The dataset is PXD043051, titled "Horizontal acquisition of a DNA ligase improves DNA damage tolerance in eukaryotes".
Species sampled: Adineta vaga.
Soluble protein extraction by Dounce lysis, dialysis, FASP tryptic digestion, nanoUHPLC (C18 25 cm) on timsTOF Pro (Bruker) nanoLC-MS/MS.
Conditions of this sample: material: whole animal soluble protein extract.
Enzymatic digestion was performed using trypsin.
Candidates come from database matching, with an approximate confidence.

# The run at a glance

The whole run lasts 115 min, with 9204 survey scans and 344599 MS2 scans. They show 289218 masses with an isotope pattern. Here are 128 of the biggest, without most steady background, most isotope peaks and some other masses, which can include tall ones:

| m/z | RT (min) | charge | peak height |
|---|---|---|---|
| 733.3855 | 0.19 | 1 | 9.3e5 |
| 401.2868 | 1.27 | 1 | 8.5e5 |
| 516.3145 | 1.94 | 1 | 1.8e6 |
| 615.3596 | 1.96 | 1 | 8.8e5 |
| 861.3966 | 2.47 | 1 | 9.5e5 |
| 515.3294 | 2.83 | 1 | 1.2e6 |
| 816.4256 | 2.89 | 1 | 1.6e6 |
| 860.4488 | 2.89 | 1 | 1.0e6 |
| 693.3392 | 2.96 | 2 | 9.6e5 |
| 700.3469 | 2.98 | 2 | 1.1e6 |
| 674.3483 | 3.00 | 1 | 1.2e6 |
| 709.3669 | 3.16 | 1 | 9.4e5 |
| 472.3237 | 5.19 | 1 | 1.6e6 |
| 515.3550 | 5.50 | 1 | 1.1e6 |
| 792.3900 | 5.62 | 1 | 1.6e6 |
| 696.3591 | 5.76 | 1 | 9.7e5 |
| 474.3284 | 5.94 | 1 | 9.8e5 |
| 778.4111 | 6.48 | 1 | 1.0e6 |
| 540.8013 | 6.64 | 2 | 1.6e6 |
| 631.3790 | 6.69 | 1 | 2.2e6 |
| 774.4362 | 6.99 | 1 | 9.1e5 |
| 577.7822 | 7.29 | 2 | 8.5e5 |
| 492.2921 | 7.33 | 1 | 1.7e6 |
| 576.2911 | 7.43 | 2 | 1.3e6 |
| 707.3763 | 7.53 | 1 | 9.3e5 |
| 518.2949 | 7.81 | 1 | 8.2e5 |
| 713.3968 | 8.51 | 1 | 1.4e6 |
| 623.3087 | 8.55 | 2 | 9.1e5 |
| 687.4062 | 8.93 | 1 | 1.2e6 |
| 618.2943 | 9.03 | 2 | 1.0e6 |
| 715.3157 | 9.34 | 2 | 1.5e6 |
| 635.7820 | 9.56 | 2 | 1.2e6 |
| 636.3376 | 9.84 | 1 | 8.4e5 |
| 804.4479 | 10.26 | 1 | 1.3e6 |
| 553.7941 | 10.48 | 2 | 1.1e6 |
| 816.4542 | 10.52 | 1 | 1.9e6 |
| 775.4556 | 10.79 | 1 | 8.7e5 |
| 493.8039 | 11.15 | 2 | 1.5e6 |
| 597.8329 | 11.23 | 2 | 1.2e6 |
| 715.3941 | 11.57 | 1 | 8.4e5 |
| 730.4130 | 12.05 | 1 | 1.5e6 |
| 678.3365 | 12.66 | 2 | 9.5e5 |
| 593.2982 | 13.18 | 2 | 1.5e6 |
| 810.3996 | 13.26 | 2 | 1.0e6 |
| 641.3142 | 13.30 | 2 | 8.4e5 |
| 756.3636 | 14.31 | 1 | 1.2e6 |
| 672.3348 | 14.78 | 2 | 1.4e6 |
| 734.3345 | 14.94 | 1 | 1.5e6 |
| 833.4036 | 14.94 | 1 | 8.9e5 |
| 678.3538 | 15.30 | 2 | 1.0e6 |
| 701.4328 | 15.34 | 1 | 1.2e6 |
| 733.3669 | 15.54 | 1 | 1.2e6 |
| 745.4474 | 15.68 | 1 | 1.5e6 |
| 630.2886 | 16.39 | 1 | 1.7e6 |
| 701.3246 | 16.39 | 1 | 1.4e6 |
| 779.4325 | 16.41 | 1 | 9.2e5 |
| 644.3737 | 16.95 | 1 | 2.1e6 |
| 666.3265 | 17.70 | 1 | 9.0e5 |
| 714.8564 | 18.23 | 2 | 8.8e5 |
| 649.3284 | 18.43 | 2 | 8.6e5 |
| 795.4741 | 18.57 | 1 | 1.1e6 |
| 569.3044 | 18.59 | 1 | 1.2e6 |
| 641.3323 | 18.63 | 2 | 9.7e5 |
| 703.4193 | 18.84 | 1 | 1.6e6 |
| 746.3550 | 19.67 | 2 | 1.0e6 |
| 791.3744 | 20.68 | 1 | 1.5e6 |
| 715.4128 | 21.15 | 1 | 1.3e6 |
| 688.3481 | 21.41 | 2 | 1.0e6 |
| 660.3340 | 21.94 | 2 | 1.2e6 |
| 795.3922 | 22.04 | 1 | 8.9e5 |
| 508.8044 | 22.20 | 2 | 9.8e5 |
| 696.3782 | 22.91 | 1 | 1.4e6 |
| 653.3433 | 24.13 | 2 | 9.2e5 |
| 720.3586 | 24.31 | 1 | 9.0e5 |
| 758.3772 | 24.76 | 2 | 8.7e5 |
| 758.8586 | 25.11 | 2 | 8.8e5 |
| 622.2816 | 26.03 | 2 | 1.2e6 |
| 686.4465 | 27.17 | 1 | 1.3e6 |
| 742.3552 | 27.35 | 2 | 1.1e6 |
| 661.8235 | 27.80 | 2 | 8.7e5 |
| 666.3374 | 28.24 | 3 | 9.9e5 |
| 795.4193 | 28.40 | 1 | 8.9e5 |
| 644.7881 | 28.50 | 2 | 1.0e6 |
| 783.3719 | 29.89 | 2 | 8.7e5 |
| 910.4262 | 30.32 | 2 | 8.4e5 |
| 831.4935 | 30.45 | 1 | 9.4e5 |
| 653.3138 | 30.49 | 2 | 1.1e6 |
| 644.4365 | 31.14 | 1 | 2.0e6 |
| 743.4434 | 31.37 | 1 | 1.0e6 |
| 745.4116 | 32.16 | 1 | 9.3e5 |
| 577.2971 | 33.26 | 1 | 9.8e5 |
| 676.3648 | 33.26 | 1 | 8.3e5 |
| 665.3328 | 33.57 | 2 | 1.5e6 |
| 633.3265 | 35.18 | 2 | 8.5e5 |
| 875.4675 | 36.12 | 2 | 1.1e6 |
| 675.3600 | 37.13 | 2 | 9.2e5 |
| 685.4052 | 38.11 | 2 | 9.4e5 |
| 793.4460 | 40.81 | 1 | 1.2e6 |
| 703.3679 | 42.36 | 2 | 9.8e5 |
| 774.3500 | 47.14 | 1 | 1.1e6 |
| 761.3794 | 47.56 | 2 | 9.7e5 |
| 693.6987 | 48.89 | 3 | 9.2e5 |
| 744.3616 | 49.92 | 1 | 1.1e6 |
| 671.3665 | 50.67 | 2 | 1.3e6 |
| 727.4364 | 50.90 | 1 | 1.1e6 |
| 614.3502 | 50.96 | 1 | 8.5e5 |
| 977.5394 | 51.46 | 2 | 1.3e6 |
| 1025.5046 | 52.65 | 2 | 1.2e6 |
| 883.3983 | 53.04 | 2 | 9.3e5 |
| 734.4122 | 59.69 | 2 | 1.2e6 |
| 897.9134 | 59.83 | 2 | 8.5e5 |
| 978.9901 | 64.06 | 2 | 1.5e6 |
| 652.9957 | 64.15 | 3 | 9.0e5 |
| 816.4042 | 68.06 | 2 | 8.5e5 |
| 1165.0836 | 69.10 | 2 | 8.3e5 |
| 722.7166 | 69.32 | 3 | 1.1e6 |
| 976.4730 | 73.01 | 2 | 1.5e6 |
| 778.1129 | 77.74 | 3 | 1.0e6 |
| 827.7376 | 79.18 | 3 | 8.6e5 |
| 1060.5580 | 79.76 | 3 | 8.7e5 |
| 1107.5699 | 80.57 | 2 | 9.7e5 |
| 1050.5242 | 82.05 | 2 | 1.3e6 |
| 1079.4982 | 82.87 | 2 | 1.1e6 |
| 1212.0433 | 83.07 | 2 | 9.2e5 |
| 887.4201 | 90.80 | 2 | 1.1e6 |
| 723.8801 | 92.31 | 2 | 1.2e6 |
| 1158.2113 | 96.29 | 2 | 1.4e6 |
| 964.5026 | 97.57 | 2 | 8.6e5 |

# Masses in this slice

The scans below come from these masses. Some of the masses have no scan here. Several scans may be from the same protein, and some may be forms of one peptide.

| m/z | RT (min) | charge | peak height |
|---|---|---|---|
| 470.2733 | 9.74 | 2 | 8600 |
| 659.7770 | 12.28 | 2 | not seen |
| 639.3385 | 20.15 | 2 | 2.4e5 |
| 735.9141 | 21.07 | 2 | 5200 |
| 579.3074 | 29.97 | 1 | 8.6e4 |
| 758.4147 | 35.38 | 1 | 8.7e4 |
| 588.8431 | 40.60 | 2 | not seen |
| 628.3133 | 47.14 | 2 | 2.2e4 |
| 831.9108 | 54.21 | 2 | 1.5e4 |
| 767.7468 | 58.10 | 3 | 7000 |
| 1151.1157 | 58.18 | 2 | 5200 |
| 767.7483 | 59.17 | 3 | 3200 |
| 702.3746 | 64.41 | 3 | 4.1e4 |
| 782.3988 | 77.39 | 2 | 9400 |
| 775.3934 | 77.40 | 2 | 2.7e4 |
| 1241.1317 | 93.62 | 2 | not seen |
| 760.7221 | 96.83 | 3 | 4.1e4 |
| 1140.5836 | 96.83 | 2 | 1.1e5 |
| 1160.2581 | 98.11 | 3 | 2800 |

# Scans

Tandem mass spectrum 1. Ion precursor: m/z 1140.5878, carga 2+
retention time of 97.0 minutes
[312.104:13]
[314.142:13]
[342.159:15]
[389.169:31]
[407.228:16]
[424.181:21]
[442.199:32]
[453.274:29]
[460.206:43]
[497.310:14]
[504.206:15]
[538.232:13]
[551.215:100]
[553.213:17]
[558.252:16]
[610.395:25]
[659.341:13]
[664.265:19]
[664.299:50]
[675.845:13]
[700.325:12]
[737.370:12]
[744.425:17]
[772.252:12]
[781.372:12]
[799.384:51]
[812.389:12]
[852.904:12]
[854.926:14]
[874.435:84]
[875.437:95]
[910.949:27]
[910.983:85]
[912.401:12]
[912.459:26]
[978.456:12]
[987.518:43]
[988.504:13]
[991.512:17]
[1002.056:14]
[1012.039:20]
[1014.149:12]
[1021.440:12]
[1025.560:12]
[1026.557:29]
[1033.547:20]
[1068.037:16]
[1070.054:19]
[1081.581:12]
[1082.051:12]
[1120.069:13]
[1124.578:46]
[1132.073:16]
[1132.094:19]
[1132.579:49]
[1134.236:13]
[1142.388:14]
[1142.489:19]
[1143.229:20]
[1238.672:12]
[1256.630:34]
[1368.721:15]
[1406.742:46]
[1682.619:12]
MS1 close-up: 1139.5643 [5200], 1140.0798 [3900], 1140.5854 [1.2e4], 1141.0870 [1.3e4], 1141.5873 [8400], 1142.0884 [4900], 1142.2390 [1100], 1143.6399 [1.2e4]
Fragment ions: 551.215 y4; 664.299 y5; 874.435 y7; 987.518 y8; 1124.578 y9; 1368.721 y11; 910.983 y15^2+; 1012.039 y17^2+; 460.206 b5; 799.384 b8; 912.459 b9; 1025.560 b10; 1406.742 b13; 675.845 y11-18^2+; 442.199 b5-18; 781.372 b8-18; 1132.073 precursor-17^2+; 389.169 int. ADTT; 453.274 int. PIEI
Leading candidate: AADTTPIEILMHLPLLC(cam)EDK
Probability: 99%
Protein: Ribosomal protein eL8/eL30/eS12/Gadd45 domain-containing protein (BJG266_LOCUS42, A0A813YWD1, Adineta steineri)

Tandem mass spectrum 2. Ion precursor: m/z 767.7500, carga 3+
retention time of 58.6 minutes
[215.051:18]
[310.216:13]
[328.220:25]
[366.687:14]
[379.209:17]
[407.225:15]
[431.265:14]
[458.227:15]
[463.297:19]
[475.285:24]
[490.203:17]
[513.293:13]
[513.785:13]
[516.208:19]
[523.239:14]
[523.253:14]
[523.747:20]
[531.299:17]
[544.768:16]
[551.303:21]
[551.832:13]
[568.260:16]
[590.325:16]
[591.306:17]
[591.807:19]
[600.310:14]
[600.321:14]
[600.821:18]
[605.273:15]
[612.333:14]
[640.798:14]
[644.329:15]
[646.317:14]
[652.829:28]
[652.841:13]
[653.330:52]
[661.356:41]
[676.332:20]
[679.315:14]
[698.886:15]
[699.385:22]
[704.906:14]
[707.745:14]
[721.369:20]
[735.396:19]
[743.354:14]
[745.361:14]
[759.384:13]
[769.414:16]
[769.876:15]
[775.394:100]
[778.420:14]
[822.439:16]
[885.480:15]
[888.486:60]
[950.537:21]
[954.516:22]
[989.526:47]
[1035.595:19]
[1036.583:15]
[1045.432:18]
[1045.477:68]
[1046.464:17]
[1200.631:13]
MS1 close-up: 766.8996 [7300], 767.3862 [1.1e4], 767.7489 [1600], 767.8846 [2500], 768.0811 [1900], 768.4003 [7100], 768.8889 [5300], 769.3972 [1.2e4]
Fragment ions: 475.285 y4; 661.356 y6; 775.394 y7; 888.486 y8; 989.526 y9; 1035.595 y20^2+; 954.516 b9; 600.310 b12^2+; 885.480 b17^2+; 644.329 y6-17; 591.306 b12-18^2+; 591.807 b12-17^2+; 458.227 int. TINE
Leading candidate: AC(cam)GVTRPVISASITINEGSQLK
Probability: 90%
Protein: Ribosomal protein eL8/eL30/eS12/Gadd45 domain-containing protein (BJG266_LOCUS42, A0A813YWD1, Adineta steineri)

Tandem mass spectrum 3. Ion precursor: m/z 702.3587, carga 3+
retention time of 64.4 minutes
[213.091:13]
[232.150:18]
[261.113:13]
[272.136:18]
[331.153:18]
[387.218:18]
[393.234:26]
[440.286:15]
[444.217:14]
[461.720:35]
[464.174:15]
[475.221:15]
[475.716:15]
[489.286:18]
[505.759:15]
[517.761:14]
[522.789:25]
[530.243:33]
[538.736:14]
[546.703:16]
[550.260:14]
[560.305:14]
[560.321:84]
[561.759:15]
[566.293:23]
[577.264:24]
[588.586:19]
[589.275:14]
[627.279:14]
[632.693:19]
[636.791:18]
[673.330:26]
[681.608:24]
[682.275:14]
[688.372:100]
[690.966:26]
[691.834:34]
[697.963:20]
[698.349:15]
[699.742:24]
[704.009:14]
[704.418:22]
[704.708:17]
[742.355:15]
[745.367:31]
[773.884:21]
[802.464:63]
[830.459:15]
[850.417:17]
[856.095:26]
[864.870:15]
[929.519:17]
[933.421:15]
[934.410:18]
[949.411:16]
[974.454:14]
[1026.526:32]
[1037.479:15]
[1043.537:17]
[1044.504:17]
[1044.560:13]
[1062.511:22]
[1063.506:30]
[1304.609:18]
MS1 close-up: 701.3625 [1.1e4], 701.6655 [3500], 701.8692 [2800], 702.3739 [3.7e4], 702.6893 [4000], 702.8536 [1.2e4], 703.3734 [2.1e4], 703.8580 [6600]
Fragment ions: 489.286 y4; 560.321 y5; 688.372 y6; 929.519 y8; 949.411 b8; 475.221 b8^2+; 1062.511 b9; 1304.609 b11; 272.136 y2-17; 1026.526 y9-17; 1044.504 b9-18; 850.417 b15-18^2+
Leading candidate: EKVEDSNFLNQLQATVNR
Probability: 90%
Protein: Dynein heavy chain, cytoplasmic (EDS130_LOCUS21681, A0A814RJ14, Adineta ricciae)

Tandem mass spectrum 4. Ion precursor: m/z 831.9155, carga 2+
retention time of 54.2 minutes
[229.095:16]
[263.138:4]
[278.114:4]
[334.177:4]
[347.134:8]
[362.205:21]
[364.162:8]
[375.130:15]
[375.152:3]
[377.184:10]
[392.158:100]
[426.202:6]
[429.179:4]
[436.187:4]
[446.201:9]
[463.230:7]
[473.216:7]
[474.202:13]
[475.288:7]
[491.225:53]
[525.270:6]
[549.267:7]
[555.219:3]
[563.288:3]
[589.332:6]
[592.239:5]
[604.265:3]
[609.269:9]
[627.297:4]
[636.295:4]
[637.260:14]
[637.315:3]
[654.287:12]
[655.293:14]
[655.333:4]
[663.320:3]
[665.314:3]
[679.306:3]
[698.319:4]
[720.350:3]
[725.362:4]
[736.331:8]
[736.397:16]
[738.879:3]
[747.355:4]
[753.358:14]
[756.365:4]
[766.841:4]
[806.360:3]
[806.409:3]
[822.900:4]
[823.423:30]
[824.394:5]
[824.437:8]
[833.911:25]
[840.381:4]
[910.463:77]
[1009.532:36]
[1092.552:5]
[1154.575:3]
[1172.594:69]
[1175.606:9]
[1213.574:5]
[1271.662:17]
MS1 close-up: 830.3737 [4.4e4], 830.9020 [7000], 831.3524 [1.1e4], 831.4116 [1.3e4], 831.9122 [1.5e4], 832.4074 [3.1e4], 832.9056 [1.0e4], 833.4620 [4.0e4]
Fragment ions: 362.205 y3; 475.288 y4; 589.332 y5; 736.397 y6; 823.423 y7; 910.463 y8; 1009.532 y9; 1172.594 y10; 1271.662 y11; 229.095 b2; 392.158 b3; 491.225 b4; 654.287 b5; 753.358 b6; 840.381 b7; 806.409 y7-17; 1154.575 y10-18; 375.130 b3-17; 473.216 b4-18; 474.202 b4-17; 637.260 b5-17; 736.331 b6-17; 364.162 a3; 463.230 a4; 725.362 a6; 822.900 precursor-18^2+; 263.138 int. YV; 278.114 int. NY; 377.184 int. NYV; 426.202 int. YVY; 525.270 int. YVYV
Leading candidate: NNYVYVSSFNISQK
Probability: 99%
Protein: NmrA-like domain-containing protein (EDS130_LOCUS32011, A0A814ZTY6, Adineta ricciae)

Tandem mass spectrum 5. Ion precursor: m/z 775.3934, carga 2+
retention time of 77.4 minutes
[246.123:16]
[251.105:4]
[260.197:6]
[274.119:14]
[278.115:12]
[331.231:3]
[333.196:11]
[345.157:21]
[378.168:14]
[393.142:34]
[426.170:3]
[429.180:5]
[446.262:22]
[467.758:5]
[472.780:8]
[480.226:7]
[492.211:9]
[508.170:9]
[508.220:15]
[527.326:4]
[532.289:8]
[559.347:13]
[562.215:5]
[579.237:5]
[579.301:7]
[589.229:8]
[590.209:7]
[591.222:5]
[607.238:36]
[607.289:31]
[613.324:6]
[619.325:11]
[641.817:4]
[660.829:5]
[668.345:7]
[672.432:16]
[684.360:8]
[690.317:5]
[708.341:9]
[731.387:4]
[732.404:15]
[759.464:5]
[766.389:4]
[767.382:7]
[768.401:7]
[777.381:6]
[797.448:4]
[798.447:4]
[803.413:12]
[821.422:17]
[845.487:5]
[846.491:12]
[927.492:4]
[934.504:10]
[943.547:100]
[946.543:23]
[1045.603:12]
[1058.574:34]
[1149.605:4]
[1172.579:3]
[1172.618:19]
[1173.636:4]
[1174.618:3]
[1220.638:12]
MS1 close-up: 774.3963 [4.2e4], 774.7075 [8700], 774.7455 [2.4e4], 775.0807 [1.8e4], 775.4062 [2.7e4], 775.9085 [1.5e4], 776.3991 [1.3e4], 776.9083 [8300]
Fragment ions: 260.197 y2; 331.231 y3; 559.347 y5; 672.432 y6; 759.464 y7; 846.491 y8; 943.547 y9; 1058.574 y10; 492.211 b4; 607.238 b5; 589.229 b5-18; 590.209 b5-17; 766.389 precursor-18^2+; 393.142 int. NYD; 508.170 int. NYDD; 613.324 int. PSSLVE
Leading candidate: VNYDDPSSLVEALK
Probability: 99%
Protein: NmrA-like domain-containing protein (EDS130_LOCUS32011, A0A814ZTY6, Adineta ricciae)

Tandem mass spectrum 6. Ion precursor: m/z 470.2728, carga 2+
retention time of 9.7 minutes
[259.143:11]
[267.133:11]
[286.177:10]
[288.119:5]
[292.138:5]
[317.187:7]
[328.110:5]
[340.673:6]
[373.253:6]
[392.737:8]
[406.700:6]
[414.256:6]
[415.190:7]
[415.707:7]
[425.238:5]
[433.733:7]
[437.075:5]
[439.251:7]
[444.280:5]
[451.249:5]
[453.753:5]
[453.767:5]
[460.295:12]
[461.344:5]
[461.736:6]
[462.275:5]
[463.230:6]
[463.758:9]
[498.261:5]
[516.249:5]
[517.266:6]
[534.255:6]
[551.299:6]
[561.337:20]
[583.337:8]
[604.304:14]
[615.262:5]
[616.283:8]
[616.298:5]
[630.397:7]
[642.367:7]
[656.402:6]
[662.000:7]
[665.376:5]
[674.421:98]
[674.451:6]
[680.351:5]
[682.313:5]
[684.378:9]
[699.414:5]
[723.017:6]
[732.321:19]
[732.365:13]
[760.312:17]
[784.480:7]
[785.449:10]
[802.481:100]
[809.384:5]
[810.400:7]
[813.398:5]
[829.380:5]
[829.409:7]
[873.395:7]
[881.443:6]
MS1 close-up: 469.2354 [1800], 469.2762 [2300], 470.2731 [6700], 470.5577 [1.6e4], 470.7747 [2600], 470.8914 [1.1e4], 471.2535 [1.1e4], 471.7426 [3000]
Fragment ions: 460.295 y4; 561.337 y5; 674.421 y6; 802.481 y7; 551.299 b5; 259.143 y2-17; 785.449 y7-17; 392.737 y7-18^2+; 463.230 b4-17; 286.177 int. ITA
Leading candidate: HQITAITR
Probability: 90%
Protein: a variant or close relative of NmrA-like domain-containing protein (EDS130_LOCUS32011, A0A814ZTY6, Adineta ricciae)

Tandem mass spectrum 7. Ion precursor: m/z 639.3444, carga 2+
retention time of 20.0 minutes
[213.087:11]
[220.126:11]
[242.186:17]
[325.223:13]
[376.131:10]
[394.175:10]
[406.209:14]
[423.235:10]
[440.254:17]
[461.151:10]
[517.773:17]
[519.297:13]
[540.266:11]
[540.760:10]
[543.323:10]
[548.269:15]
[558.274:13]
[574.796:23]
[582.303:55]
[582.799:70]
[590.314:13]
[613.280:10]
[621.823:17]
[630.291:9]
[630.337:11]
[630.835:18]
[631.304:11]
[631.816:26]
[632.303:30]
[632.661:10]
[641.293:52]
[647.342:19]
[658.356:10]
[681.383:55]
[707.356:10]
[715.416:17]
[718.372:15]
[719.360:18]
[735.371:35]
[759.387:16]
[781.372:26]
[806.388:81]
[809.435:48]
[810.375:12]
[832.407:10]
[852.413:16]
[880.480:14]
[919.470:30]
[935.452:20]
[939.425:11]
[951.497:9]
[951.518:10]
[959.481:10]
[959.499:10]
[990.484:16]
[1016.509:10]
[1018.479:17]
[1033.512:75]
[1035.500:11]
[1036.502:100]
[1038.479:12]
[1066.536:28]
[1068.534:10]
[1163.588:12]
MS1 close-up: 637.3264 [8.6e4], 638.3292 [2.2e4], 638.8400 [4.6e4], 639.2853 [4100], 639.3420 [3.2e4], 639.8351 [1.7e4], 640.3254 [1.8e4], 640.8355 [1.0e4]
Fragment ions: 406.209 y3; 519.297 y4; 735.371 y6; 935.452 y8; 1036.502 y9; 582.799 y10^2+; 242.186 b2; 630.337 b6; 759.387 b7; 631.304 y5-17; 1018.479 y9-18; 325.223 b3-18; 630.835 precursor-17^2+
Leading candidate: IKTEASEIMQK
Probability: 99%
Protein: Dynein heavy chain, cytoplasmic (EDS130_LOCUS21681, A0A814RJ14, Adineta ricciae)
Probable second peptide in the scan: LPDAAQGAQHIR, charge 2, m/z 638.84; its peaks: 681.383 y6; 809.435 y7; 880.480 y8; 951.518 y9; 1066.536 y10; 1163.588 y11

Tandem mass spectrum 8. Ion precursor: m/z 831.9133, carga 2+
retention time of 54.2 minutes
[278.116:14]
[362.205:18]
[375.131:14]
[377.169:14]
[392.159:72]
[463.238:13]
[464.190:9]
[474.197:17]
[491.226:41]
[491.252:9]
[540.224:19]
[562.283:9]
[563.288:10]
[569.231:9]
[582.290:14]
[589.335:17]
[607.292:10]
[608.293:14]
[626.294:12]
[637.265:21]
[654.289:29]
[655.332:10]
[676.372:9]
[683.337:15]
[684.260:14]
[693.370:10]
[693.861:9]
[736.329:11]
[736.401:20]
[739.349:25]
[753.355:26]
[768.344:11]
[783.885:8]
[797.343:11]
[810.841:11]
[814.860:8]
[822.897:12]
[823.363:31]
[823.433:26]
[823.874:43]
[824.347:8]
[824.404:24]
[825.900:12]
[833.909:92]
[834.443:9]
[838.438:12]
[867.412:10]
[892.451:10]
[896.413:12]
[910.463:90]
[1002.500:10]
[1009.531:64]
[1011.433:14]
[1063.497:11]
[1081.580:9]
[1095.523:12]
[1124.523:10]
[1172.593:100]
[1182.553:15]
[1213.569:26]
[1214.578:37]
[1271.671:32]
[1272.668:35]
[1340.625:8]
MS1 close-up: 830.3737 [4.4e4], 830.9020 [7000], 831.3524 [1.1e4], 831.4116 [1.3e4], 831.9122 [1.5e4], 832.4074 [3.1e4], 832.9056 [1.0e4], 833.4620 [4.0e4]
Same precursor as scan 4 and at about the same time. The peaks in common include scan 4's y3, y5, y6, y7, y8, y9, y10 and y11.
Fragment ions: 362.205 y3; 589.335 y5; 736.401 y6; 823.433 y7; 910.463 y8; 1009.531 y9; 1172.593 y10; 1271.671 y11; 392.159 b3; 491.226 b4; 654.289 b5; 753.355 b6; 892.451 y8-18; 375.131 b3-17; 474.197 b4-17; 637.265 b5-17; 736.329 b6-17; 823.363 b7-17; 626.294 a5; 822.897 precursor-18^2+; 278.116 int. NY; 1272.668 y11 13C
Leading candidate: NNYVYVSSFNISQK
Probability: 99%
Protein: NmrA-like domain-containing protein (EDS130_LOCUS32011, A0A814ZTY6, Adineta ricciae)

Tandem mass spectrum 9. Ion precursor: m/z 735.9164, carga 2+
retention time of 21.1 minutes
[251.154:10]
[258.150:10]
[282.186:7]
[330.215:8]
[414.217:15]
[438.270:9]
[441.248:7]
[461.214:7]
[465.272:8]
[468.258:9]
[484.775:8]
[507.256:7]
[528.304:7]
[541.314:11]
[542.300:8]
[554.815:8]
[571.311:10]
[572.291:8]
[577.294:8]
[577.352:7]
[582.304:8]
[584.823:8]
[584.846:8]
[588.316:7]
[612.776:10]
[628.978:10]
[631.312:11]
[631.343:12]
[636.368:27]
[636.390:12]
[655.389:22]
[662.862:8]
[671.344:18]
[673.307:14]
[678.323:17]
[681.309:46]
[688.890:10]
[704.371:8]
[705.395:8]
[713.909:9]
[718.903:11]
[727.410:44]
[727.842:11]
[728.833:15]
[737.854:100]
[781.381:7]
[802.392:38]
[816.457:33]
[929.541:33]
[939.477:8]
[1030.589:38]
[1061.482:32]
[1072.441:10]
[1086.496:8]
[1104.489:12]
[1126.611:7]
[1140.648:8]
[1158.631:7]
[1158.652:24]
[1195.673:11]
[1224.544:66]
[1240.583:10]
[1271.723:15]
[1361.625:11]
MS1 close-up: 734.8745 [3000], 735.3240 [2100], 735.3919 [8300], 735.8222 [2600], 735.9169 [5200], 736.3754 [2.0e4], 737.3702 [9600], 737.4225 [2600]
Fragment ions: 631.343 y5; 816.457 y6; 929.541 y7; 465.272 y7^2+; 1030.589 y8; 1158.652 y9; 1271.723 y10; 636.368 y10^2+; 441.248 b4; 542.300 b5; 655.389 b6; 484.775 b8^2+; 1195.673 b10; 662.862 b11^2+; 1140.648 y9-18; 571.311 y9-17^2+; 727.410 precursor-17^2+
Leading candidate: AQIQTLK(cam)QNIEK
Probability: 90%
Protein: Ribosomal protein eL8/eL30/eS12/Gadd45 domain-containing protein (BJG266_LOCUS42, A0A813YWD1, Adineta steineri)

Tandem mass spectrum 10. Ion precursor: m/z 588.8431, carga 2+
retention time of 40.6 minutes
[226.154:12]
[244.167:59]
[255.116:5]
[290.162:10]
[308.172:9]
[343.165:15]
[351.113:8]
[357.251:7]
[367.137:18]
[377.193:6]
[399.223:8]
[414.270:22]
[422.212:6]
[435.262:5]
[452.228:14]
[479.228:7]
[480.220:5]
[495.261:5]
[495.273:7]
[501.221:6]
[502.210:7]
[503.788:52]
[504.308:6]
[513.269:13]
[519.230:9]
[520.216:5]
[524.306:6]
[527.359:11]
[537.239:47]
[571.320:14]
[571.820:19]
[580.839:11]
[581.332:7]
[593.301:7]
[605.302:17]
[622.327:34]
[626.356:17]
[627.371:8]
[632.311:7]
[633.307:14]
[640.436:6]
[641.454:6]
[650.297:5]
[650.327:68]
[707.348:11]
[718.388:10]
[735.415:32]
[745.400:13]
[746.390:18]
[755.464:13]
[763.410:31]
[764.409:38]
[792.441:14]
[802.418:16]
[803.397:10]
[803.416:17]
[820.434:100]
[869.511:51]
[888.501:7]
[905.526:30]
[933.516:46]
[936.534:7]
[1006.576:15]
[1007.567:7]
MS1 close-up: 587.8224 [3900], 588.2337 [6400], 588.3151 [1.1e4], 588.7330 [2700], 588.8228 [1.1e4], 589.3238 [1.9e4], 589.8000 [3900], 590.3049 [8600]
Fragment ions: 244.167 y2; 357.251 y3; 414.270 y4; 527.359 y5; 640.436 y6; 755.464 y7; 869.511 y8; 435.262 y8^2+; 1006.576 y9; 503.788 y9^2+; 308.172 b3; 422.212 b4; 537.239 b5; 650.327 b6; 763.410 b7; 820.434 b8; 933.516 b9; 226.154 y2-18; 495.273 y9-17^2+; 290.162 b3-18; 519.230 b5-18; 520.216 b5-17; 632.311 b6-18; 633.307 b6-17; 745.400 b7-18; 746.390 b7-17; 802.418 b8-18; 803.397 b8-17; 622.327 a6; 735.415 a7; 792.441 a8; 905.526 a9; 367.137 int. HND; 399.223 int. DILG; 480.220 int. LHND
Leading candidate: GLHNDILGLPK
Probability: 99%
Protein: NmrA-like domain-containing protein (EDS130_LOCUS32011, A0A814ZTY6, Adineta ricciae)

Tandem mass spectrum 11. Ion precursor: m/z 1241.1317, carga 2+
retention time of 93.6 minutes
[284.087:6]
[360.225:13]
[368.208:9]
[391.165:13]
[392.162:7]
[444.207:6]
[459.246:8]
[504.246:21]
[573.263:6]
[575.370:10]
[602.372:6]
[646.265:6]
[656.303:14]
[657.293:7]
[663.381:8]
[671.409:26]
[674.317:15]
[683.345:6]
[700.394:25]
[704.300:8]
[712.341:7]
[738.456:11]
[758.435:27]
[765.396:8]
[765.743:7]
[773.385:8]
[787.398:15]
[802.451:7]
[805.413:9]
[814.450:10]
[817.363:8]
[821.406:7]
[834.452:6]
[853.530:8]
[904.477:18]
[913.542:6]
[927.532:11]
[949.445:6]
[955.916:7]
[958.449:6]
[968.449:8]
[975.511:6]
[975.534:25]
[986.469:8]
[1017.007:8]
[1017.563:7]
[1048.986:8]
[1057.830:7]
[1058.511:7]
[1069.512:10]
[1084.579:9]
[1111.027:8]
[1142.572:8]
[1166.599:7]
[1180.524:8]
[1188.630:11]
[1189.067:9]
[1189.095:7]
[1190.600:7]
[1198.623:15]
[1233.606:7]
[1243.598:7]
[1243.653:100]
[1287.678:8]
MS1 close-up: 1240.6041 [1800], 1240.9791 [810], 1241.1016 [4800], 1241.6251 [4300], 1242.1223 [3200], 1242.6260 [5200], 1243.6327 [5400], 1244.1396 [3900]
Fragment ions: 360.225 y3; 758.435 y7; 391.165 b3; 504.246 b4; 805.413 b7; 904.477 b8; 853.530 y8-18; 573.263 b5-18; 674.317 b6-18; 787.398 b7-18; 444.207 int. TDNI
Leading candidate: ENFISTIVNFDTDNITP(ox)AIVNK
Probability: 30%
Alternatives: something unlisted (70%)
Protein: Dynein heavy chain, cytoplasmic (EDS130_LOCUS21681, A0A814RJ14, Adineta ricciae), if the peptide is right

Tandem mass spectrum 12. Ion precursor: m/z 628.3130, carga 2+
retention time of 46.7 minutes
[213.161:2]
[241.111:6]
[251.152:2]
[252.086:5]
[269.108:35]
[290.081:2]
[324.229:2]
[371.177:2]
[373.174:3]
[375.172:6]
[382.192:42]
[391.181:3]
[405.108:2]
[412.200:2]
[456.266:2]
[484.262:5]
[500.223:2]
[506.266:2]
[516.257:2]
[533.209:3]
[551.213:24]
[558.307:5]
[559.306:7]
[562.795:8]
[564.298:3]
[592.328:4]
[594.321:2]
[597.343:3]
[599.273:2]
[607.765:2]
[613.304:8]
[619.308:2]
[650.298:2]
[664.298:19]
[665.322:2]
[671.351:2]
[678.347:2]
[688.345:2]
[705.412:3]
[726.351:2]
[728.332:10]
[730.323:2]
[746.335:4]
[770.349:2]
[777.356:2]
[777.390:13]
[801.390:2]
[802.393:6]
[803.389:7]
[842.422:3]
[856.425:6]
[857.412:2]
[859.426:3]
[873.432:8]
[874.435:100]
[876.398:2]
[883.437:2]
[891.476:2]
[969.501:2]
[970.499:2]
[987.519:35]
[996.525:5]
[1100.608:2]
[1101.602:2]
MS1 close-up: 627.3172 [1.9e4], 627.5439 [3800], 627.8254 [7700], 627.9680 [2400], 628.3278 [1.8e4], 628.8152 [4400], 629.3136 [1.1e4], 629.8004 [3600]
Against scan 1, this peptide measures about 1024.55 Da lighter. Recurring here: that scan's y4, y5, y7 and y8. Moved by the same mass: scan 1's b13 to 382.192 (b3 here).
Fragment ions: 391.181 y3; 551.213 y4; 664.298 y5; 777.390 y6; 874.435 y7; 987.519 y8; 562.795 y9^2+; 269.108 b2; 382.192 b3; 592.328 b5; 705.412 b6; 373.174 y3-18; 533.209 y4-18; 856.425 y7-18; 857.412 y7-17; 969.501 y8-18; 970.499 y8-17; 241.111 a2; 619.308 precursor-18^2+; 251.152 int. HL; 290.081 int. C(cam)E; 324.229 int. LPL; 405.108 int. C(cam)ED; 484.262 int. PLLC(cam); 613.304 int. PLLC(cam)E; 728.332 int. PLLC(cam)ED
Leading candidate: MHLPLLC(cam)EDK
Probability: 99%
Protein: Ribosomal protein eL8/eL30/eS12/Gadd45 domain-containing protein (BJG266_LOCUS42, A0A813YWD1, Adineta steineri)

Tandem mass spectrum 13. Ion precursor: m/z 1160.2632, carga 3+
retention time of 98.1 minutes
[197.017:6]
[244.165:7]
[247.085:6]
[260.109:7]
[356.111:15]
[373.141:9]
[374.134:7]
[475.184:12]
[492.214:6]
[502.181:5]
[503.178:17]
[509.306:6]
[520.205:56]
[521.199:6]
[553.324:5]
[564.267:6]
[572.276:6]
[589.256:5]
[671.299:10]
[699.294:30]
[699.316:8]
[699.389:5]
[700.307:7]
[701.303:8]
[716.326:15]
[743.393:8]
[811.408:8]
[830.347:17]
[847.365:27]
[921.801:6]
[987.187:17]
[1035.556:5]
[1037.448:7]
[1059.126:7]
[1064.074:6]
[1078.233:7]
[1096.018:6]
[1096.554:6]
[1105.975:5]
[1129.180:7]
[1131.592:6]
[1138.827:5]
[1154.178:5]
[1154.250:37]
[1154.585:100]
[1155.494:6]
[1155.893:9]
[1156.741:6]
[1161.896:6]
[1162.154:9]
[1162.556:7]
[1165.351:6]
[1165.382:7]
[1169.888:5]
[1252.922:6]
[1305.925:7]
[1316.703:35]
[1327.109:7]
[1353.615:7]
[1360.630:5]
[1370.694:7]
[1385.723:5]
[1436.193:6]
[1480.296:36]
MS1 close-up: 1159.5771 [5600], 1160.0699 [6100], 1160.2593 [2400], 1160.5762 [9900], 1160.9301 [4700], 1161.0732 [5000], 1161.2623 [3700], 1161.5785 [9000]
Fragment ions: no assignments
Leading candidate: unassigned

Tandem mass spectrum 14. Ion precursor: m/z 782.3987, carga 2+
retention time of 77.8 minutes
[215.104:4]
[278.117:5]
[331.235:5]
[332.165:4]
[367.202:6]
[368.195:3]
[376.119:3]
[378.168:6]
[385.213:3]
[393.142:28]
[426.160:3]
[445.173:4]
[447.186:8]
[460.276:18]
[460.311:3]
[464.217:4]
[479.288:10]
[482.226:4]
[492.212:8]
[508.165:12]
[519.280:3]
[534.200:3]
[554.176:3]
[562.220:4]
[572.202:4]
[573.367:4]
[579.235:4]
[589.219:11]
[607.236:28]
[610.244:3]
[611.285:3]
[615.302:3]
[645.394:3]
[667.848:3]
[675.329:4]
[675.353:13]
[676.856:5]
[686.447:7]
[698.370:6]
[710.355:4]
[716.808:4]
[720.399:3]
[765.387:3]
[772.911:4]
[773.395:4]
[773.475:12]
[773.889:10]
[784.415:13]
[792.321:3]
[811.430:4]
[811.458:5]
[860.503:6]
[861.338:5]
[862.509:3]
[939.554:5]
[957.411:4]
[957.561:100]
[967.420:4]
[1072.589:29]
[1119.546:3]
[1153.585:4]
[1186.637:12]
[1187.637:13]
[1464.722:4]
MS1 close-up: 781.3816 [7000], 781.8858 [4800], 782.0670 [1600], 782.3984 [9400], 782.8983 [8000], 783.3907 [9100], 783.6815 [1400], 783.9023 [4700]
Compared with scan 5, this peptide measures about 14.01 Da heavier. The peaks in common include that scan's b4, b5 and y3. Moved by the same mass: scan 5's y5 to 573.367, y6 to 686.447, y7 to 773.475, y8 to 860.503, y9 to 957.561.
Fragment ions: 331.235 y3; 573.367 y5; 686.447 y6; 773.475 y7; 860.503 y8; 957.561 y9; 479.288 y9^2+; 1072.589 y10; 1187.637 y11; 1464.722 y13; 492.212 b4; 607.236 b5; 939.554 y9-18; 589.219 b5-18; 861.338 b8-17; 464.217 a4; 773.395 precursor-18^2+; 773.889 precursor-17^2+; 215.104 int. E(me)A; 278.117 int. NY; 393.142 int. NYD; 508.165 int. NYDD
Leading candidate: VNYDDPSSLVE(me)ALK
Probability: 50%
Alternatives: something unlisted (50%)
Protein: NmrA-like domain-containing protein (EDS130_LOCUS32011, A0A814ZTY6, Adineta ricciae), if the peptide is right

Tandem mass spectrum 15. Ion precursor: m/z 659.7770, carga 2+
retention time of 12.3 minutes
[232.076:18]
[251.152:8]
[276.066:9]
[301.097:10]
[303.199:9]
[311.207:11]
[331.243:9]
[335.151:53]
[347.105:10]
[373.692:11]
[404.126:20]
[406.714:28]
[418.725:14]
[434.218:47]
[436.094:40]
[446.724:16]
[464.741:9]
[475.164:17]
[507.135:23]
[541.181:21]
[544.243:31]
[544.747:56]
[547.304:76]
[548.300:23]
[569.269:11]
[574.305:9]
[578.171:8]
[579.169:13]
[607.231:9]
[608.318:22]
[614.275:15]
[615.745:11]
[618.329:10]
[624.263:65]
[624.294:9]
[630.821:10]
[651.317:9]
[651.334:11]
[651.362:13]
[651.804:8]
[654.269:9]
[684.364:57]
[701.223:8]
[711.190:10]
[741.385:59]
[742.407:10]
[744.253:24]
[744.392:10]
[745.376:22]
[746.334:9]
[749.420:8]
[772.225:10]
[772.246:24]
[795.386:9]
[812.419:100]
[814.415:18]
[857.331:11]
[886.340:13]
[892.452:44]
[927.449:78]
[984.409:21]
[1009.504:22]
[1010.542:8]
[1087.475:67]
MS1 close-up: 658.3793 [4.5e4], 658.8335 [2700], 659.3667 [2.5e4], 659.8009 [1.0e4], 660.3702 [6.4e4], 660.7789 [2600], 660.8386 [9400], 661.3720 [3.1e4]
Fragment ions: 335.151 y2; 434.218 y3; 547.304 y4; 684.364 y5; 741.385 y6; 812.419 y7; 406.714 y7^2+; 927.449 y8; 1087.475 y9; 544.243 y9^2+; 624.263 y10^2+; 232.076 b2; 507.135 b4; 578.171 b5; 772.246 b7; 984.409 b9; 795.386 y7-17; 615.745 y10-17^2+; 744.253 a7; 251.152 int. HI; 276.066 int. C(cam)D; 347.105 int. C(cam)DA; 404.126 int. C(cam)DAG; 436.094 int. C(cam)C(cam)D
Leading candidate: AC(cam)C(cam)DAGHIVC(cam)R
Probability: 99%
Protein: Sulfatase N-terminal domain-containing protein (IZO911_LOCUS26511, A0A814TQ11, Adineta steineri)

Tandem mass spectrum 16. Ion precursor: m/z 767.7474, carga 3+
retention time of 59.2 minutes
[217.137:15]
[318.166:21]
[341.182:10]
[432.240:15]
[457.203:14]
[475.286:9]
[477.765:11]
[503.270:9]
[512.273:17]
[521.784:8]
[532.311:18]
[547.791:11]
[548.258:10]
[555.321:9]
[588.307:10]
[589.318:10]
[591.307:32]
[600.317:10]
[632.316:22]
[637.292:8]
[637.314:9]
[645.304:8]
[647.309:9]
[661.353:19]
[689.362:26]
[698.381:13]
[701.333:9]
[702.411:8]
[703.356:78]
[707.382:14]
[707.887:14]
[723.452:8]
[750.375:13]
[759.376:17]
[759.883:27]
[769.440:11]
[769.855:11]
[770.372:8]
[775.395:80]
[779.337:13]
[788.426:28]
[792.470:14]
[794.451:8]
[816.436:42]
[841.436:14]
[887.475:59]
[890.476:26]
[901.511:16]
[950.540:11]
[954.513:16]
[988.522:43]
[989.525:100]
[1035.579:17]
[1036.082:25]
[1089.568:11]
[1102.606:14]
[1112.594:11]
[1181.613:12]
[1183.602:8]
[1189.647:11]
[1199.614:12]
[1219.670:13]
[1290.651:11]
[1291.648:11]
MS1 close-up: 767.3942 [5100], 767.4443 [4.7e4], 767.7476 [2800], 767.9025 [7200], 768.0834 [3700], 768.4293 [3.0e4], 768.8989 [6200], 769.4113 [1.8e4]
Same precursor as scan 2. The peaks in common include that scan's b9, b12^2+, y4, y6, y7, y9 and y20^2+.
Fragment ions: 475.286 y4; 532.311 y5; 661.353 y6; 775.395 y7; 989.525 y9; 1102.606 y10; 1189.647 y11; 1035.579 y20^2+; 645.304 b6; 841.436 b8; 954.513 b9; 477.765 b9^2+; 1112.594 b11; 1199.614 b12; 600.317 b12^2+; 707.382 b14^2+; 512.273 b10-18^2+; 547.791 b11-18^2+; 1181.613 b12-18; 591.307 b12-18^2+; 698.381 b14-18^2+; 707.887 b14^2+ 13C; 1036.082 y20^2+ 13C
Leading candidate: AC(cam)GVTRPVISASITINEGSQLK
Probability: 99%
Protein: Ribosomal protein eL8/eL30/eS12/Gadd45 domain-containing protein (BJG266_LOCUS42, A0A813YWD1, Adineta steineri)

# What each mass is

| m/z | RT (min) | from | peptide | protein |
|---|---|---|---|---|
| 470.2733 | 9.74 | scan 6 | HQITAITR | a variant or close relative of NmrA-like domain-containing protein (A0A814ZTY6) |
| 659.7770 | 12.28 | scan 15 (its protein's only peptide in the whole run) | AC(cam)C(cam)DAGHIVC(cam)R | Sulfatase N-terminal domain-containing protein (A0A814TQ11) (rests on one peptide) |
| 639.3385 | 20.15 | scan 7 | IKTEASEIMQK | Dynein heavy chain, cytoplasmic (A0A814RJ14) |
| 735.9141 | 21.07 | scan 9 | AQIQTLK(cam)QNIEK | Ribosomal protein eL8/eL30/eS12/Gadd45 domain-containing protein (A0A813YWD1) |
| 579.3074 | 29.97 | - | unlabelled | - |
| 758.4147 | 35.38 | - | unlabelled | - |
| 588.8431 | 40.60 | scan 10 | GLHNDILGLPK | NmrA-like domain-containing protein (A0A814ZTY6) |
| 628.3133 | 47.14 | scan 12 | MHLPLLC(cam)EDK | Ribosomal protein eL8/eL30/eS12/Gadd45 domain-containing protein (A0A813YWD1) |
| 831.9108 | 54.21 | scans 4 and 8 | NNYVYVSSFNISQK | NmrA-like domain-containing protein (A0A814ZTY6) |
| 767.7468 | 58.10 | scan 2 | AC(cam)GVTRPVISASITINEGSQLK | Ribosomal protein eL8/eL30/eS12/Gadd45 domain-containing protein (A0A813YWD1) |
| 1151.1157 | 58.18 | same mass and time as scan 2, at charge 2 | AC(cam)GVTRPVISASITINEGSQLK | Ribosomal protein eL8/eL30/eS12/Gadd45 domain-containing protein (A0A813YWD1) |
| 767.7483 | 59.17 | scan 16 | AC(cam)GVTRPVISASITINEGSQLK | Ribosomal protein eL8/eL30/eS12/Gadd45 domain-containing protein (A0A813YWD1) |
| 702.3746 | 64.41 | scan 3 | EKVEDSNFLNQLQATVNR | Dynein heavy chain, cytoplasmic (A0A814RJ14) |
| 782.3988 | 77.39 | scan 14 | VNYDDPSSLVE(me)ALK (uncertain) | NmrA-like domain-containing protein (A0A814ZTY6), if the peptide is right |
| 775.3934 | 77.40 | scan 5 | VNYDDPSSLVEALK | NmrA-like domain-containing protein (A0A814ZTY6) |
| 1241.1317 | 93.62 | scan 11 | ENFISTIVNFDTDNITP(ox)AIVNK (only a guess) | Dynein heavy chain, cytoplasmic (A0A814RJ14), if the peptide is right |
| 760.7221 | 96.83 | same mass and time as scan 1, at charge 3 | AADTTPIEILMHLPLLC(cam)EDK | Ribosomal protein eL8/eL30/eS12/Gadd45 domain-containing protein (A0A813YWD1) |
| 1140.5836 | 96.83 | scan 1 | AADTTPIEILMHLPLLC(cam)EDK | Ribosomal protein eL8/eL30/eS12/Gadd45 domain-containing protein (A0A813YWD1) |
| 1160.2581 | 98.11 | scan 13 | unlabelled | - |

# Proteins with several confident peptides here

- Scans 1, 2, 9, 12 and 16: 4 peptides of Ribosomal protein eL8/eL30/eS12/Gadd45 domain-containing protein (BJG266_LOCUS42, A0A813YWD1, Adineta steineri). These scans cover residues 58-77 and 93-126 of its 129 residues.
- Scans 3 and 7: 2 peptides of Dynein heavy chain, cytoplasmic (EDS130_LOCUS21681, A0A814RJ14, Adineta ricciae). These scans cover residues 239-256 and 3740-3750 of its 4654 residues. Scan 11 may belong here too.
- Scans 4, 5, 6, 8 and 10: 4 peptides of NmrA-like domain-containing protein (EDS130_LOCUS32011, A0A814ZTY6, Adineta ricciae) or of its close relatives. Scan 14 may belong here too.